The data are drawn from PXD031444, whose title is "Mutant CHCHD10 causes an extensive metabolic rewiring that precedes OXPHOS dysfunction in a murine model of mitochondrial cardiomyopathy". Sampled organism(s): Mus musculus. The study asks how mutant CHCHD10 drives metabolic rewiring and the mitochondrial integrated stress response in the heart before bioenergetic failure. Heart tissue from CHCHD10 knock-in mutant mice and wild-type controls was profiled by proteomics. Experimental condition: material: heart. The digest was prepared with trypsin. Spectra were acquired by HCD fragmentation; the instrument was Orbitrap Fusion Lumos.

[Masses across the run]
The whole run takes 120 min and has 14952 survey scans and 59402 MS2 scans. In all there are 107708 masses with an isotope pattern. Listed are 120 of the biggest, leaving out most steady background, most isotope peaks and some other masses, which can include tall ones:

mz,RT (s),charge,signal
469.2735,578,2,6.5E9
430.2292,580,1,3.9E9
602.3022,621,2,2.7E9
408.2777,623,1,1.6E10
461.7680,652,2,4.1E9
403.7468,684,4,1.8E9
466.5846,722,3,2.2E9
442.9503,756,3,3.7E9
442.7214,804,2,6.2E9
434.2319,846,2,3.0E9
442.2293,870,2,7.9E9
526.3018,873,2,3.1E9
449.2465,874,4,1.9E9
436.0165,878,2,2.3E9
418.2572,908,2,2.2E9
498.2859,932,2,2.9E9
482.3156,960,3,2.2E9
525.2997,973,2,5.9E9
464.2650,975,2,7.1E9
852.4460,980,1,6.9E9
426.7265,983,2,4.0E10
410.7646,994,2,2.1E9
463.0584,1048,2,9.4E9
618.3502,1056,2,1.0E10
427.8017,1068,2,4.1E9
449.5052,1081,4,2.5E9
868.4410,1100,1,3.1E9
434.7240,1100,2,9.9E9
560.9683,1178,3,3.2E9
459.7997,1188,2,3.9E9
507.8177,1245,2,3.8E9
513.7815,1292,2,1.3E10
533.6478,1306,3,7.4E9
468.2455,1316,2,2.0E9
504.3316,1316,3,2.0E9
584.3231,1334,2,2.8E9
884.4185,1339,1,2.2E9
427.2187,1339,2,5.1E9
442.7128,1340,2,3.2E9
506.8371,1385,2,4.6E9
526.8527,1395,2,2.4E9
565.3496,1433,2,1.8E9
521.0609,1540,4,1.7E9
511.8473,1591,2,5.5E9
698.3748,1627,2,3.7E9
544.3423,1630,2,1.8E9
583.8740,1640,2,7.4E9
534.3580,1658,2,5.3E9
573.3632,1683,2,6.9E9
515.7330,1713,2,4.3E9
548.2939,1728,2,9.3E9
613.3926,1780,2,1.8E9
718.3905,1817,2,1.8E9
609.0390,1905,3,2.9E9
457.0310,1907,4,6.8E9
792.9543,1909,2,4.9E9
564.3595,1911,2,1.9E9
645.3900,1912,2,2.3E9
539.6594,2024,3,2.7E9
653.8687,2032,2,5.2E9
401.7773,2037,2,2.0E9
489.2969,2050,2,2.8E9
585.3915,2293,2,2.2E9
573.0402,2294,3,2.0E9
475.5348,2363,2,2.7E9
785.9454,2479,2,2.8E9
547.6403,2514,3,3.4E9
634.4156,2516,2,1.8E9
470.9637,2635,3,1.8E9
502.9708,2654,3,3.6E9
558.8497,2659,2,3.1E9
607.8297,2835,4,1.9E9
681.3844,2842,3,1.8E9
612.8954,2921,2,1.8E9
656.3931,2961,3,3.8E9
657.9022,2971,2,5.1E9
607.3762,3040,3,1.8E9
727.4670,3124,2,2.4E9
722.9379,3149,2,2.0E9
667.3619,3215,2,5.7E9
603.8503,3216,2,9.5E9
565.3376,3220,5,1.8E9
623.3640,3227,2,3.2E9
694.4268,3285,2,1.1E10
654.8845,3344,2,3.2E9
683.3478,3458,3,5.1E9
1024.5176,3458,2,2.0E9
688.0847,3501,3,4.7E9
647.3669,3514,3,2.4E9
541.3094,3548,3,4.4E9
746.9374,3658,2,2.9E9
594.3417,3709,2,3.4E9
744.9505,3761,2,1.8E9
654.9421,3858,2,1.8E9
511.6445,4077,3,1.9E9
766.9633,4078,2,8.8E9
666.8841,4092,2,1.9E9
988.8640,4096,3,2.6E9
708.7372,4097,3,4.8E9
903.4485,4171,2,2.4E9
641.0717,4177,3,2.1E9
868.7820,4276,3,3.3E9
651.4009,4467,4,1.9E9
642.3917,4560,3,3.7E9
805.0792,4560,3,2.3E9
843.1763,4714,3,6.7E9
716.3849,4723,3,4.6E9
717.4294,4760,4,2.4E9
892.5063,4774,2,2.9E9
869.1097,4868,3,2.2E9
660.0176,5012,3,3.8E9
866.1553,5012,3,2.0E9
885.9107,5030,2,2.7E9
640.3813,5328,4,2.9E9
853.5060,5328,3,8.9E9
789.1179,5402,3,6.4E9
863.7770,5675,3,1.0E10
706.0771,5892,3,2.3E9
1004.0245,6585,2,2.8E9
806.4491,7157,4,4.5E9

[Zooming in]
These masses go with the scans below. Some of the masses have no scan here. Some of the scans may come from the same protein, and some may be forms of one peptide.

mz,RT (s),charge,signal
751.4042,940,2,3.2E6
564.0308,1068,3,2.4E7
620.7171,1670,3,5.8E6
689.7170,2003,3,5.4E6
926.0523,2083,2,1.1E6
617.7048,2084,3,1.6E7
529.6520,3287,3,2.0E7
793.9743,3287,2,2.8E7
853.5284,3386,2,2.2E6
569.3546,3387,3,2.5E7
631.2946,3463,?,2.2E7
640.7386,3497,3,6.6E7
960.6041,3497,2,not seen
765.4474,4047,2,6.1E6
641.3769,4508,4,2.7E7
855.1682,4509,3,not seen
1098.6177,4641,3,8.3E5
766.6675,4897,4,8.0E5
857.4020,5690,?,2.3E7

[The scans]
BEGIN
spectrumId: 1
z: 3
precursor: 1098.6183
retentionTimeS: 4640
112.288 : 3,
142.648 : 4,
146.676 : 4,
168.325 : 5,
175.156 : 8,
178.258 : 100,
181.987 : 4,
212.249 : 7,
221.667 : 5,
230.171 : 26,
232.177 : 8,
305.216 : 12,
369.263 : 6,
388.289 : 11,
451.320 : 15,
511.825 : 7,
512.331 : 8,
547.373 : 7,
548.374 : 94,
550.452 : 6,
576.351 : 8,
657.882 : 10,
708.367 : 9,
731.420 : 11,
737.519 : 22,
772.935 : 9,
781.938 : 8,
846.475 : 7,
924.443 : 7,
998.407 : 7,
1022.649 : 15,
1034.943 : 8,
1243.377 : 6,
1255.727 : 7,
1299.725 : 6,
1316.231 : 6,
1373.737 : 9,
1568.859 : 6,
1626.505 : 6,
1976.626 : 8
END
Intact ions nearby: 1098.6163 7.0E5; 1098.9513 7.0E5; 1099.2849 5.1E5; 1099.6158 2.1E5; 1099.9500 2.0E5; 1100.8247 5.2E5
Suggested sequence: [TMTpro]-K[TMTpro]IGDEYFTFITDC[Carbamidomethyl]K[TMTpro]DPK[TMTpro] (prob. 99%)
Fragment assignments:
548.374	y2
737.519	b1
1022.649	b4
451.320	y1
305.216	intact tag
731.420	b7(2+)
657.882	b6(2+)
772.935	b8-H2O(2+)
1373.737	b15(2+)
708.367	DC[Carbamidomethyl]K[TMTpro] internal
512.331	b4(2+) M+1
576.351	b5(2+)
781.938	b8(2+)
511.825	b4(2+)
846.475	b9-H2O(2+)
1255.727	y5
1316.231	b14(2+)
369.263	b1(2+)

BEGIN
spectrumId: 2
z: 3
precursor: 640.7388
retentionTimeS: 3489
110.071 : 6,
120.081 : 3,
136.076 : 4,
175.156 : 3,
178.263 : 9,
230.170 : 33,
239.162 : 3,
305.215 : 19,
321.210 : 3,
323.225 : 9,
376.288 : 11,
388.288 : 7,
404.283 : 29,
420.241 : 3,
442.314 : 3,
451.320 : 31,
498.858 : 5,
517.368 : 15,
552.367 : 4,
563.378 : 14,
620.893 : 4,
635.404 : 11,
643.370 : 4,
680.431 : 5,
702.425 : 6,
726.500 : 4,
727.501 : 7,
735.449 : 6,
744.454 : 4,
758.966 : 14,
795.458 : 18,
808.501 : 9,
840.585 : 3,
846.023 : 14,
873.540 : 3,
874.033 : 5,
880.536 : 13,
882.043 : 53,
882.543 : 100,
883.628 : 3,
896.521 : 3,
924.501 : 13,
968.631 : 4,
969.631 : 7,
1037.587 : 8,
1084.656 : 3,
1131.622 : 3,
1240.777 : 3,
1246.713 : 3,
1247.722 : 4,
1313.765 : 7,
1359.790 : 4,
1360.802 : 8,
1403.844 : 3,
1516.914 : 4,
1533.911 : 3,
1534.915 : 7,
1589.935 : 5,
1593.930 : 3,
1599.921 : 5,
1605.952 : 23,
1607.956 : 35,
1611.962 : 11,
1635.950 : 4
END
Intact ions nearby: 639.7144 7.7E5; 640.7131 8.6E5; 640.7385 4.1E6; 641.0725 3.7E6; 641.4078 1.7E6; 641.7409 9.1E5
Suggested sequence: [TMTpro]-YLVDEIK[TMTpro]K[TMTpro] (prob. 99%)
Fragment assignments:
451.320	y1
305.215	intact tag
795.458	b4
563.378	y4(2+)
924.501	b5
1037.587	b6
735.449	b7(2+)
498.858	y3(2+)
680.431	b3
620.893	y5(2+)
136.076	imm Y
883.628	y2
442.314	y2(2+)
1240.777	y5

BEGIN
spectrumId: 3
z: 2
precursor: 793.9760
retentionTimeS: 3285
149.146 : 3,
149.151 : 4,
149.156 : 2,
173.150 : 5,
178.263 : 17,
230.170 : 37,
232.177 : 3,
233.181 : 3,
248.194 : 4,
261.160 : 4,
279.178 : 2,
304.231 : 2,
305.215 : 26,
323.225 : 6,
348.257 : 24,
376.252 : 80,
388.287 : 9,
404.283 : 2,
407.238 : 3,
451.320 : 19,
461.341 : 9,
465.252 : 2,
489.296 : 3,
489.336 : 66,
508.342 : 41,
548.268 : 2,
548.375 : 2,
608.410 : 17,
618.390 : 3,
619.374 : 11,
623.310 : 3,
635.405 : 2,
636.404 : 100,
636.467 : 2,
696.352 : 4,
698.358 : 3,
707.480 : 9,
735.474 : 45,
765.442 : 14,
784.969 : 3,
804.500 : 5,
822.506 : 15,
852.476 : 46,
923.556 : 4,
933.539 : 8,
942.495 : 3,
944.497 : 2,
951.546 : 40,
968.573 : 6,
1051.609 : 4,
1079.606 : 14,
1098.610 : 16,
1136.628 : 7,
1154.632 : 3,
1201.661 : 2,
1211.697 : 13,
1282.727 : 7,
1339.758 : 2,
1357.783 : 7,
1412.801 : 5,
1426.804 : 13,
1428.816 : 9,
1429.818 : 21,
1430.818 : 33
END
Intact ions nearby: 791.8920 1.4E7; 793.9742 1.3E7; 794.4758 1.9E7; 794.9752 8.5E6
Suggested sequence: [TMTpro]-ALFVSEQGK[TMTpro] (prob. 99%)
Fragment assignments:
636.404	b3
376.252	b1
489.336	b2
852.476	y5
735.474	b4
508.342	y2
951.546	b6
305.215	intact tag
348.257	a1
451.320	y1
608.410	a3
1098.610	y7
822.506	b5
765.442	y4
1079.606	b7
1211.697	y8
619.374	y3-NH3
461.341	a2
707.480	a4
933.539	b6-H2O
1136.628	b8
804.500	b5-H2O
923.556	a6
1051.609	a7
261.160	LF internal
618.390	b3-H2O
784.969	prec-H2O(2+)

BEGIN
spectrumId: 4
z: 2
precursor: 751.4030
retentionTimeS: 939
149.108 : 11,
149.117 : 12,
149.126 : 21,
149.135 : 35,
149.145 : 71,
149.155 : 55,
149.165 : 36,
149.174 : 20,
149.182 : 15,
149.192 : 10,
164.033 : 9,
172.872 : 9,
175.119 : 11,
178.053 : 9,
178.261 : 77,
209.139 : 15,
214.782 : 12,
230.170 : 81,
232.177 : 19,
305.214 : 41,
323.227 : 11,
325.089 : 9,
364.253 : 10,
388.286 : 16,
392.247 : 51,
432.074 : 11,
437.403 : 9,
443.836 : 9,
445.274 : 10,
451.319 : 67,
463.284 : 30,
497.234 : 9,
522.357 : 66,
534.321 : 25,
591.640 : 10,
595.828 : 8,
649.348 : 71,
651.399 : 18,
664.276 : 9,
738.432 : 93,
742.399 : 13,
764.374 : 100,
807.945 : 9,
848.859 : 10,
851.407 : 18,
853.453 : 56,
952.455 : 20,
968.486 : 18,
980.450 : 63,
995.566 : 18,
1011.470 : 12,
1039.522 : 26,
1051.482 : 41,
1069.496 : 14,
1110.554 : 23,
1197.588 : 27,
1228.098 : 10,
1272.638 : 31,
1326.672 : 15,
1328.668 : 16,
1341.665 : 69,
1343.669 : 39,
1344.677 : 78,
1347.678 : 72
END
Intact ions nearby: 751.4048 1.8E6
Suggested sequence: [TMTpro]-SAADDSEAK[TMTpro] (prob. 99%)
Fragment assignments:
764.374	b5
738.432	y4
649.348	b4
451.319	y1
522.357	y2
980.450	b7
853.453	y5
392.247	b1
305.214	intact tag
1051.482	b8
463.284	b2
1039.522	y7
534.321	b3
1110.554	y8
952.455	a7
651.399	y3
851.407	b6
968.486	y6
742.399	prec-H2O(2+)
445.274	b2-H2O
364.253	a1

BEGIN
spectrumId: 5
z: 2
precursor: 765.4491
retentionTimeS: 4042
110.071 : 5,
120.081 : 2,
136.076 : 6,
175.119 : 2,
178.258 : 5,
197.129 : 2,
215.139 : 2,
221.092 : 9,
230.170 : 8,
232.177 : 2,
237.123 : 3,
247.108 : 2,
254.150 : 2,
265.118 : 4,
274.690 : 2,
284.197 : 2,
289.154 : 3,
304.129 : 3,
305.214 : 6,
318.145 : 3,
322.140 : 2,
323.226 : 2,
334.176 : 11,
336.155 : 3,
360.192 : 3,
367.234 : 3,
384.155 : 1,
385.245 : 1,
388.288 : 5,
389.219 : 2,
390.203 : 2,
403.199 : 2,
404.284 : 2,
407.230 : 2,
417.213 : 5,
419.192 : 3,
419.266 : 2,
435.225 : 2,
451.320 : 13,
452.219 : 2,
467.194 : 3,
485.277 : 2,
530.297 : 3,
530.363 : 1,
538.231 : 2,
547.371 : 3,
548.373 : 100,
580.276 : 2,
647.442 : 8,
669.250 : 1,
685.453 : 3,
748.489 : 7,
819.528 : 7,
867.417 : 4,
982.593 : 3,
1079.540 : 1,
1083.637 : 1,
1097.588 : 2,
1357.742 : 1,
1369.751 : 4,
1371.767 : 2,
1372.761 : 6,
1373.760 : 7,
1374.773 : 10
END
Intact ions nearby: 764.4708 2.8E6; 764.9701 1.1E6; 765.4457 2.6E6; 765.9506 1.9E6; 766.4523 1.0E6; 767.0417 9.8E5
Suggested sequence: YGLLTYATVPK[TMTpro] (prob. 99%)
Fragment assignments:
548.373	y2
451.320	y1
334.176	b3
221.092	b2
647.442	y3
819.528	y5
748.489	y4
305.214	intact tag
136.076	imm Y
265.118	TY internal
336.155	TYA internal
982.593	y6
530.297	b5-H2O
237.123	TY-CO internal
318.145	TYA-H2O internal
435.225	YATV internal
215.139	LT internal
197.129	VP internal
247.108	TY-H2O internal
284.197	GLL internal
385.245	GLLT internal
1083.637	y7
530.363	y2-H2O

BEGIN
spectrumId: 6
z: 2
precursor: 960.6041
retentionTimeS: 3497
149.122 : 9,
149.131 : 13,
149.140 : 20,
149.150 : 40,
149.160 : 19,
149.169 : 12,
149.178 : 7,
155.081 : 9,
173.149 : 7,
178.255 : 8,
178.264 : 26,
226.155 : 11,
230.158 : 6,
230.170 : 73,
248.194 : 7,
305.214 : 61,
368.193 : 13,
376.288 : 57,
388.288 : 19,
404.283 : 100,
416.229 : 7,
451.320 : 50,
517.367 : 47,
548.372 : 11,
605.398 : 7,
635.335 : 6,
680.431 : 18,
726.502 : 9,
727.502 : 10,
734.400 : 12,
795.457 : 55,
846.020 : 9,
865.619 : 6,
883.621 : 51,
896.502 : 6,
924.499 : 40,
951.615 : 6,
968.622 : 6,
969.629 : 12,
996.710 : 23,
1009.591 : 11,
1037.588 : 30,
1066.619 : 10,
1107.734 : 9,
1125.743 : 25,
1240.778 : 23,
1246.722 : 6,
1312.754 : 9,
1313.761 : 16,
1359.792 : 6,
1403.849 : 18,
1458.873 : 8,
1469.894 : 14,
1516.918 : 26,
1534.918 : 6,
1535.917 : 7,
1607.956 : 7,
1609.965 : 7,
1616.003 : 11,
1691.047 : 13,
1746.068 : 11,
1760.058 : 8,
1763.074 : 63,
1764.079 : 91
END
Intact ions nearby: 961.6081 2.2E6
The same neutral mass as scan 2, at another charge and at about the same time. Recurring here: that scan's b3, b4, b5, b6, y1, y2 and y5.
Suggested sequence: [TMTpro]-YLVDEIK[TMTpro]K[TMTpro] (prob. 99%)
Fragment assignments:
305.214	intact tag
795.457	b4
883.621	y2
451.320	y1
924.499	b5
1037.588	b6
1125.743	y4
996.710	y3
1240.778	y5
680.431	b3
1469.894	b7
1009.591	a6
1107.734	y4-H2O
896.502	a5

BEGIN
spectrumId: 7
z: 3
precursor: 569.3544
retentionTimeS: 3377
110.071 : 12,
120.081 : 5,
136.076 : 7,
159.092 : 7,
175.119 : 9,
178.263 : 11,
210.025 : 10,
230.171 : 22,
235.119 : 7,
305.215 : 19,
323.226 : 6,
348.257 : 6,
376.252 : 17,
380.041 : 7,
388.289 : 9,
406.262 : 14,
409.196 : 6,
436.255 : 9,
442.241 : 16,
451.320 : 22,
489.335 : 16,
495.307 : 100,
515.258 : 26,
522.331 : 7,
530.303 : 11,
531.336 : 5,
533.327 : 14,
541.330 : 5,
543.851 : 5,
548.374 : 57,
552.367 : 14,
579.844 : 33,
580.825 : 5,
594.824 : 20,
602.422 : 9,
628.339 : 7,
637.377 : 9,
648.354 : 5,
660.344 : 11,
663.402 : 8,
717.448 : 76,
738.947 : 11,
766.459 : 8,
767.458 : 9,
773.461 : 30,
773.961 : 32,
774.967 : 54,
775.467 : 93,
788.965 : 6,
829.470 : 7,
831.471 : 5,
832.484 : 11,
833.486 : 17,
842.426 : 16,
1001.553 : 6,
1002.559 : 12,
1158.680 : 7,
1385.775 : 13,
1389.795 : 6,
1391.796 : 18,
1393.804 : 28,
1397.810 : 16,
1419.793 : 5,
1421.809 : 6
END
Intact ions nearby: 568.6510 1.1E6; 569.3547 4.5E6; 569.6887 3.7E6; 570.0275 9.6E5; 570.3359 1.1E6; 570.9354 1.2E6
Suggested sequence: [TMTpro]-ALLDIGRDPK[TMTpro] (prob. 99%)
Fragment assignments:
495.307	y6(2+)
717.448	b4
548.374	y2
579.844	b8(2+)
451.320	y1
305.215	intact tag
376.252	b1
442.241	DIGR internal
489.335	b2
602.422	b3
663.402	y3
1158.680	b8
522.331	b7(2+)
348.257	a1

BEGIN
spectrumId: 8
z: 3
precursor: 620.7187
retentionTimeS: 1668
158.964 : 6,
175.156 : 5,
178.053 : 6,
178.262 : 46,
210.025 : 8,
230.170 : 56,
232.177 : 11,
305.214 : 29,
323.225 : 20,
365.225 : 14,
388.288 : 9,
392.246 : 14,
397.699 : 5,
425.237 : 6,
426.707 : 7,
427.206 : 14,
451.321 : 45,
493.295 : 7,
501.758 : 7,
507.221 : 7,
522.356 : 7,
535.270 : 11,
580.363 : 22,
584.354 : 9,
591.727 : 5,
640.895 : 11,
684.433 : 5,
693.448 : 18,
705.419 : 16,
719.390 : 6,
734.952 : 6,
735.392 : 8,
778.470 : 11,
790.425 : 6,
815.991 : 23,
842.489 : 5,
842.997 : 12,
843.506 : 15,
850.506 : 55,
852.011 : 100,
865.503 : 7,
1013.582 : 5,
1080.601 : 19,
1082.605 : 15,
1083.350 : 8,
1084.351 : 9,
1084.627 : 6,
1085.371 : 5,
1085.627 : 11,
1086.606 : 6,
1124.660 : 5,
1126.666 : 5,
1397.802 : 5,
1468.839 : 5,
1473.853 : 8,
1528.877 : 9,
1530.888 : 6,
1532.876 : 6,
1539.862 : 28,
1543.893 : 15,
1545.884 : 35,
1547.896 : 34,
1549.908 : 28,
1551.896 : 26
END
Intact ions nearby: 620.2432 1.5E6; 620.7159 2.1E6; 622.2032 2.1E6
Suggested sequence: [TMTpro]-STQNK[TMTpro]LEK[TMTpro] (prob. 99%)
Fragment assignments:
451.321	y1
305.214	intact tag
580.363	y2
693.448	y3
705.419	b7(2+)
392.246	b1
640.895	b6(2+)
584.354	b5(2+)
735.392	b4
493.295	b2
734.952	y7(2+)
684.433	y6(2+)

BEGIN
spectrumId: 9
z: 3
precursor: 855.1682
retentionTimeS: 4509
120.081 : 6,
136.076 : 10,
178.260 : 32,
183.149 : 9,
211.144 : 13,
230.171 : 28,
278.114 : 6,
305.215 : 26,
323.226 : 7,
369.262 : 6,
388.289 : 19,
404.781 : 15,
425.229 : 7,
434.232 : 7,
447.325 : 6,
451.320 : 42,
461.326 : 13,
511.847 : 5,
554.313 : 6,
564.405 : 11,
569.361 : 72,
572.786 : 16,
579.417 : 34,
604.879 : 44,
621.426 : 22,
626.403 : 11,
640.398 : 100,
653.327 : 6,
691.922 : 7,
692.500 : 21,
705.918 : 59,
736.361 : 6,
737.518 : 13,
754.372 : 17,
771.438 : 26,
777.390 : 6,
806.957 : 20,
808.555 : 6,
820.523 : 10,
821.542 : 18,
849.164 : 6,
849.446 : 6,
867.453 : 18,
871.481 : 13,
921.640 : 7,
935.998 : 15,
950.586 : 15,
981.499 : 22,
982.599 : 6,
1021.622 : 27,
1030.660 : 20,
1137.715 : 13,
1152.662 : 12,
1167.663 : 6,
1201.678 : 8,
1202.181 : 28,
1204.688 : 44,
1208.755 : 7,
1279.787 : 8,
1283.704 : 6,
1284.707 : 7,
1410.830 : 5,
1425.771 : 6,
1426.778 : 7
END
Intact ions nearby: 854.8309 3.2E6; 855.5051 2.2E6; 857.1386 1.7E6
Suggested sequence: [TMTpro]-K[TMTpro]AIESM[Oxidation]EQQLSELK[TMTpro] as its M+1 isotope (prob. 90%)
Fragment assignments:
569.361	b5(2+)
451.320	y1
1021.622	y6
305.215	intact tag
404.781	b2(2+)
461.326	b3(2+)
1137.715	b5
737.518	b1
564.405	y2
921.640	b3
1426.778	y9 M+1
1425.771	y9
369.262	b1(2+)
808.555	b2

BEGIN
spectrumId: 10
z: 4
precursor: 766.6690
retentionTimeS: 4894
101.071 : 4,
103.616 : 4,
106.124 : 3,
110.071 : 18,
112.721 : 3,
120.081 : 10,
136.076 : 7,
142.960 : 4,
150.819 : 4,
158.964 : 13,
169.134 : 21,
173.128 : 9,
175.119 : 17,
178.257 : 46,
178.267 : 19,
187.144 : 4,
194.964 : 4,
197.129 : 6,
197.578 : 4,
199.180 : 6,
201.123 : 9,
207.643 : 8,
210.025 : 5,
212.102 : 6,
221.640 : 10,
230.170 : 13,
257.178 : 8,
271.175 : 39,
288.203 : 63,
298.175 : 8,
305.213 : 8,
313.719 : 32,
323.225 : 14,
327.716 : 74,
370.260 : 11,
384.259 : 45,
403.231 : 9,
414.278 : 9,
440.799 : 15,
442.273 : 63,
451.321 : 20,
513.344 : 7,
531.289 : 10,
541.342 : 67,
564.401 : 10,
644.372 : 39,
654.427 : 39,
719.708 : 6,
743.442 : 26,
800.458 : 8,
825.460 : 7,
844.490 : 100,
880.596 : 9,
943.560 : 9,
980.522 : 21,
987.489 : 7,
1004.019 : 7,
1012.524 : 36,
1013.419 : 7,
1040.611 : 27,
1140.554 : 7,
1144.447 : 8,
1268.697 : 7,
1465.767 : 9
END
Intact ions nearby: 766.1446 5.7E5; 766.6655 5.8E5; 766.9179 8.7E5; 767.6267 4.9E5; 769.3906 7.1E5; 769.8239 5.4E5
Suggested sequence: [TMTpro]-HVIIIMTDGLHNM[Oxidation]GGNPVTVIQDIR (prob. 50%); alternatively [TMTpro]-HVIIIM[Oxidation]TDGLHNMGGNPVTVIQDIR (prob. 45%)
The peaks do not settle the modification site.
Fragment assignments (top candidate):
844.490	y7
327.716	b3(2+)
541.342	b2
442.273	b1
288.203	y2
384.259	b4(2+)
644.372	y5
271.175	b2(2+)
654.427	b3
1012.524	b16(2+)
1040.611	y9
743.442	y6
169.134	PV-CO internal
110.071	imm H
175.119	y1
440.799	b5(2+)
531.289	y4
221.640	b1(2+)
403.231	y3
943.560	y8
173.128	VT-CO internal
201.123	VT internal
880.596	b5
414.278	a1
298.175	PVT internal
305.213	intact tag
513.344	a2
1268.697	y12
1004.019	b16-NH3(2+)
1140.554	y21-NH3(2+)
197.129	PV internal
212.102	NP internal
101.071	imm Q

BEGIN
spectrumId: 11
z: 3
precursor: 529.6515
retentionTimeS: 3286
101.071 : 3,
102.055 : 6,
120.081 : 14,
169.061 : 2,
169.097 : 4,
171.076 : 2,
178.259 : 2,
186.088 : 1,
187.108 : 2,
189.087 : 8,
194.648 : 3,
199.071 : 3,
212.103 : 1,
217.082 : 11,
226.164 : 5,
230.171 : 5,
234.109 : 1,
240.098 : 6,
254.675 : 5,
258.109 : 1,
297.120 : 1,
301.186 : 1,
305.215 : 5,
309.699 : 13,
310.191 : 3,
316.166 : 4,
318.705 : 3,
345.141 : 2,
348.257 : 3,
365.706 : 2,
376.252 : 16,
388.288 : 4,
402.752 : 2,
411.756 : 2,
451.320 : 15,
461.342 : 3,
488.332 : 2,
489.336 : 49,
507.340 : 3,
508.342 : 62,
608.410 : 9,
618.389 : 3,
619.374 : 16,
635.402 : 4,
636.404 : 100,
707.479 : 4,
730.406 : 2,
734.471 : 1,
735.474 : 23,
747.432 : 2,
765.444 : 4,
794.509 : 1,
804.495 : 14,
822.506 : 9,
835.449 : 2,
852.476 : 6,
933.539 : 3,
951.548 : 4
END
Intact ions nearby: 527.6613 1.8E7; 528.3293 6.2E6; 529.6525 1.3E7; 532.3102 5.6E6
The same neutral mass as scan 3, at another charge and at about the same time. Shared peaks include that scan's b3, b4, b5, b6, y1, y2, y4 and y5.
Suggested sequence: [TMTpro]-ALFVSEQGK[TMTpro] (prob. 99%)
Fragment assignments:
636.404	b3
508.342	y2
489.336	b2
735.474	b4
619.374	y3-NH3
376.252	b1
451.320	y1
120.081	imm F
804.495	b5-H2O
217.082	SE internal
608.410	a3
822.506	b5
189.087	SE-CO internal
240.098	EQ-H2O internal
102.055	imm E
852.476	y5
254.675	y2(2+)
226.164	y1(2+)
305.215	intact tag
707.479	a4
951.548	b6
765.444	y4
169.097	VS-H2O internal
310.191	y3-NH3(2+)
199.071	SE-H2O internal
101.071	imm Q
318.705	y3(2+)
618.389	b3-H2O
933.539	b6-H2O
348.257	a1
461.342	a2
835.449	y5-NH3
747.432	y4-H2O
345.141	SEQ internal
187.108	VS internal
186.088	QG internal
258.109	EQ internal
794.509	a5

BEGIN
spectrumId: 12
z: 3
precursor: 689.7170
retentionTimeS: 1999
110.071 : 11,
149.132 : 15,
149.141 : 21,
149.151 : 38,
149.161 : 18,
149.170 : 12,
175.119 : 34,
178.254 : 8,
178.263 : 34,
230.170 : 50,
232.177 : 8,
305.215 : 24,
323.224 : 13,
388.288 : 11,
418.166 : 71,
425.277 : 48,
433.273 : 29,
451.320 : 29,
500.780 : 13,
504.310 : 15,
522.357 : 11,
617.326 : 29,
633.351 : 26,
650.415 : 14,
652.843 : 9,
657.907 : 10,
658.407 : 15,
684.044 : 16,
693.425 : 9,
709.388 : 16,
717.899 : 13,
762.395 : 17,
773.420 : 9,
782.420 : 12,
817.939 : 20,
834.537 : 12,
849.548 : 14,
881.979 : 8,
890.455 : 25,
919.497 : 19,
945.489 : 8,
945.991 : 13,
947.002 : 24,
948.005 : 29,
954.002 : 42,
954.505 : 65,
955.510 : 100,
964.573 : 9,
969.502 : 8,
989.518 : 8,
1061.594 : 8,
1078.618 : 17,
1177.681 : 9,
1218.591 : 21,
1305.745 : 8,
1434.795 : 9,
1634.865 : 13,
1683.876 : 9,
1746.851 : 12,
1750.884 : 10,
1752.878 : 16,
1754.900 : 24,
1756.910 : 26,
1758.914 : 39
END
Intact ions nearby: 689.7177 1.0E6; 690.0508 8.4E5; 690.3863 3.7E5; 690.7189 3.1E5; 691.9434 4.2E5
Suggested sequence: [TMTpro]-QAEEQVNDLK[TMTpro]ER (prob. 99%)
Fragment assignments:
425.277	y4(2+)
175.119	y1
433.273	b1
633.351	b3
890.455	b5
305.215	intact tag
1218.591	b8
817.939	y11(2+)
762.395	b4
1078.618	y6
709.388	y9-NH3(2+)
684.044	prec-NH3(3+)
504.310	b2
849.548	y4
1634.865	y11
717.899	y9(2+)
782.420	y10(2+)
1177.681	y7
773.420	y10-H2O(2+)
1434.795	y9
964.573	y5
1061.594	y6-NH3
989.518	b6
1305.745	y8

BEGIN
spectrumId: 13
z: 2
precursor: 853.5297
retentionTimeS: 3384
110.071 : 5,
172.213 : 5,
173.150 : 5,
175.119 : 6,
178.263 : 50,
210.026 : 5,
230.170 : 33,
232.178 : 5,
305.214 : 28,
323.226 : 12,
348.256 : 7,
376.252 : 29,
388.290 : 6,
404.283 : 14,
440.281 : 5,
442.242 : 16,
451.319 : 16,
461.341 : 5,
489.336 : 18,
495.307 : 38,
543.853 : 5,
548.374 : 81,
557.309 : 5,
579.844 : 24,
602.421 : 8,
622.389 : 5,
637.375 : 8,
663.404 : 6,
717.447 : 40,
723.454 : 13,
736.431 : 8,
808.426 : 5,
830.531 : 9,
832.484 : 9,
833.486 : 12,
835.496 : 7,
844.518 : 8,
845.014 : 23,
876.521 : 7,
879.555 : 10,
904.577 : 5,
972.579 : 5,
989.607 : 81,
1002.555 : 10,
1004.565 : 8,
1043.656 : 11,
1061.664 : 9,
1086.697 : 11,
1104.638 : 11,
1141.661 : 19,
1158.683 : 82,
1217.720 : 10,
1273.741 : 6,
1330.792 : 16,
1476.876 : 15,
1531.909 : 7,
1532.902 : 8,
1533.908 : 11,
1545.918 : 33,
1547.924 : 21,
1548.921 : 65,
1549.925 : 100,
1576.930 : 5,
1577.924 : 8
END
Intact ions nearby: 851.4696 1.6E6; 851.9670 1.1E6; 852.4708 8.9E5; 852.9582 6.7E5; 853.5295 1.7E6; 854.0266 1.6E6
The same neutral mass as scan 7, at another charge and at about the same time. The peaks in common include scan 7's b3, b4, b8, b8(2+), y1, y2, y3 and y6(2+).
Suggested sequence: [TMTpro]-ALLDIGRDPK[TMTpro] (prob. 99%)
Fragment assignments:
1158.683	b8
989.607	y6
548.374	y2
717.447	b4
495.307	y6(2+)
376.252	b1
305.214	intact tag
579.844	b8(2+)
845.014	prec-NH3(2+)
1141.661	b8-NH3
489.336	b2
442.242	DIGR internal
1330.792	y9
451.319	y1
1043.656	b7
1104.638	y7
1217.720	y8
830.531	b5
602.421	b3
844.518	prec-H2O(2+)
876.521	y5
348.256	a1
663.404	y3
972.579	y6-NH3
461.341	a2

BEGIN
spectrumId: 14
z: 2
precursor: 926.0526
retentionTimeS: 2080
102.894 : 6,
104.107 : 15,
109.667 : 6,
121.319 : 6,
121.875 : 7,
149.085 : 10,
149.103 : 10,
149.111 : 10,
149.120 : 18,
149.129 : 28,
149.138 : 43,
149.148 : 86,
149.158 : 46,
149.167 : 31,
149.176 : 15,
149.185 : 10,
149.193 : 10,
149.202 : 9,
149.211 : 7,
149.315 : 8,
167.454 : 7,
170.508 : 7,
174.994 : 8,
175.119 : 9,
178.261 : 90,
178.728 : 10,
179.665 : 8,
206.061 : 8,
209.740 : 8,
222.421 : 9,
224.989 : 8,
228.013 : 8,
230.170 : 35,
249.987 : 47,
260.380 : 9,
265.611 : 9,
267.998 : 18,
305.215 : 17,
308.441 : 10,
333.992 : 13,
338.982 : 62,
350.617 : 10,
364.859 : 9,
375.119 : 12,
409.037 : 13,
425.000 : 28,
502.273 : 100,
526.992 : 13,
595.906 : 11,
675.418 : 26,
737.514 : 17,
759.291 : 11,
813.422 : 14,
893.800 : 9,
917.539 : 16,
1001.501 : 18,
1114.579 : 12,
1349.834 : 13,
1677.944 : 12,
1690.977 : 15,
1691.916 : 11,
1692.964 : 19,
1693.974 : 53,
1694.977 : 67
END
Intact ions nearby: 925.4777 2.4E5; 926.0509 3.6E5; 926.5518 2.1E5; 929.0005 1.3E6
Suggested sequence: [TMTpro]-K[TMTpro]ISTPVDVNNR (prob. 99%)
Fragment assignments:
502.273	y4
675.418	b7(2+)
1001.501	y9
737.514	b1
305.215	intact tag
917.539	prec-NH3(2+)
813.422	y7
1349.834	b7
1114.579	y10
175.119	y1

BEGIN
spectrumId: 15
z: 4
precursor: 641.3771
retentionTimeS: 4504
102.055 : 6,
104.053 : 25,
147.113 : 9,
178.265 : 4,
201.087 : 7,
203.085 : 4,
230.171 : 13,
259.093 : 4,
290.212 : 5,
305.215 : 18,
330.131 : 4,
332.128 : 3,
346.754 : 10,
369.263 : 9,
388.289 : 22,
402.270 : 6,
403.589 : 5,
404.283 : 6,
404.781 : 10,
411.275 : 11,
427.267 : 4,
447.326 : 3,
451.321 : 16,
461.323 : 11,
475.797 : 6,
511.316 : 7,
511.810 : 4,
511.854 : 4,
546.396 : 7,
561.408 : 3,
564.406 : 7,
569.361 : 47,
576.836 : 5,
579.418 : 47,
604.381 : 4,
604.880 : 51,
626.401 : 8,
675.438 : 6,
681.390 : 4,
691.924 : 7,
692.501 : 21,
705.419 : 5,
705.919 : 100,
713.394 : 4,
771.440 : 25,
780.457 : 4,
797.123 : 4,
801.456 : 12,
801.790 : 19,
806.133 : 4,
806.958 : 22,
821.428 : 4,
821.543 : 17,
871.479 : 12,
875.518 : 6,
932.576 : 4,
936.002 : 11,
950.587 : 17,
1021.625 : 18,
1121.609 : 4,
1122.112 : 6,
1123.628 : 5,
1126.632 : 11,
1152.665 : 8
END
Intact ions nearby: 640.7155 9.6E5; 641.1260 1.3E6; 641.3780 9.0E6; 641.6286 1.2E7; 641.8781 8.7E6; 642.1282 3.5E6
Suggested sequence: [TMTpro]-K[TMTpro]AIESM[Oxidation]EQQLSELK[TMTpro] (prob. 90%)
Fragment assignments:
569.361	b5(2+)
104.053	imm M
1021.625	y6
305.215	intact tag
451.321	y1
461.323	b3(2+)
404.781	b2(2+)
369.263	b1(2+)
511.316	y6(2+)
564.406	y2
546.396	y2-H2O
102.055	imm E
675.438	y3-H2O
821.428	y11(2+)

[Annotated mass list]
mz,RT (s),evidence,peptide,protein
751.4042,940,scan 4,[TMTpro]-SAADDSEAK[TMTpro],Tpr
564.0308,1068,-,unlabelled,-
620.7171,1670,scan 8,[TMTpro]-STQNK[TMTpro]LEK[TMTpro],Tpr
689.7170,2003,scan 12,[TMTpro]-QAEEQVNDLK[TMTpro]ER,Tpr
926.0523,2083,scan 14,[TMTpro]-K[TMTpro]ISTPVDVNNR,Cct3
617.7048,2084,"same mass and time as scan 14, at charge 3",[TMTpro]-K[TMTpro]ISTPVDVNNR,Cct3
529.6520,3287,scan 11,[TMTpro]-ALFVSEQGK[TMTpro],Cfb
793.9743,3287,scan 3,[TMTpro]-ALFVSEQGK[TMTpro],Cfb
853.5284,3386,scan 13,[TMTpro]-ALLDIGRDPK[TMTpro],Cfb
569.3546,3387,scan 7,[TMTpro]-ALLDIGRDPK[TMTpro],Cfb
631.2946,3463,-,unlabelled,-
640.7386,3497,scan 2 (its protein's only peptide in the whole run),[TMTpro]-YLVDEIK[TMTpro]K[TMTpro],Gadl1 (rests on one peptide)
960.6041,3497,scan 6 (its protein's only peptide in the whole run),[TMTpro]-YLVDEIK[TMTpro]K[TMTpro],Gadl1 (rests on one peptide)
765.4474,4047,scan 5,YGLLTYATVPK[TMTpro],Cfb
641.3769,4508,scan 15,[TMTpro]-K[TMTpro]AIESM[Oxidation]EQQLSELK[TMTpro],Tpr
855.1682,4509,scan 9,[TMTpro]-K[TMTpro]AIESM[Oxidation]EQQLSELK[TMTpro] as its M+1 isotope,Tpr
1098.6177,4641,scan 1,[TMTpro]-K[TMTpro]IGDEYFTFITDC[Carbamidomethyl]K[TMTpro]DPK[TMTpro],Cct3
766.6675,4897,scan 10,[TMTpro]-HVIIIMTDGLHNM[Oxidation]GGNPVTVIQDIR (site uncertain),Cfb
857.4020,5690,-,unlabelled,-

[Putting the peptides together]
- Scans 1 and 14: 2 peptides of T-complex protein 1 subunit gamma (Cct3, P80318). These scans cover residues 139-149 and 354-370 of its 545 residues.
- Scans 3, 5, 7, 10, 11 and 13: 4 peptides of Complement factor B (Cfb, P04186). These scans cover residues 306-316, 379-413 and 627-635 of its 761 residues.
- Scans 4, 8, 9, 12 and 15: 4 peptides of Nucleoprotein TPR (Tpr, F6ZDS4). These scans cover residues 94-101, 365-373, 1017-1028 and 1098-1111 of its 2431 residues.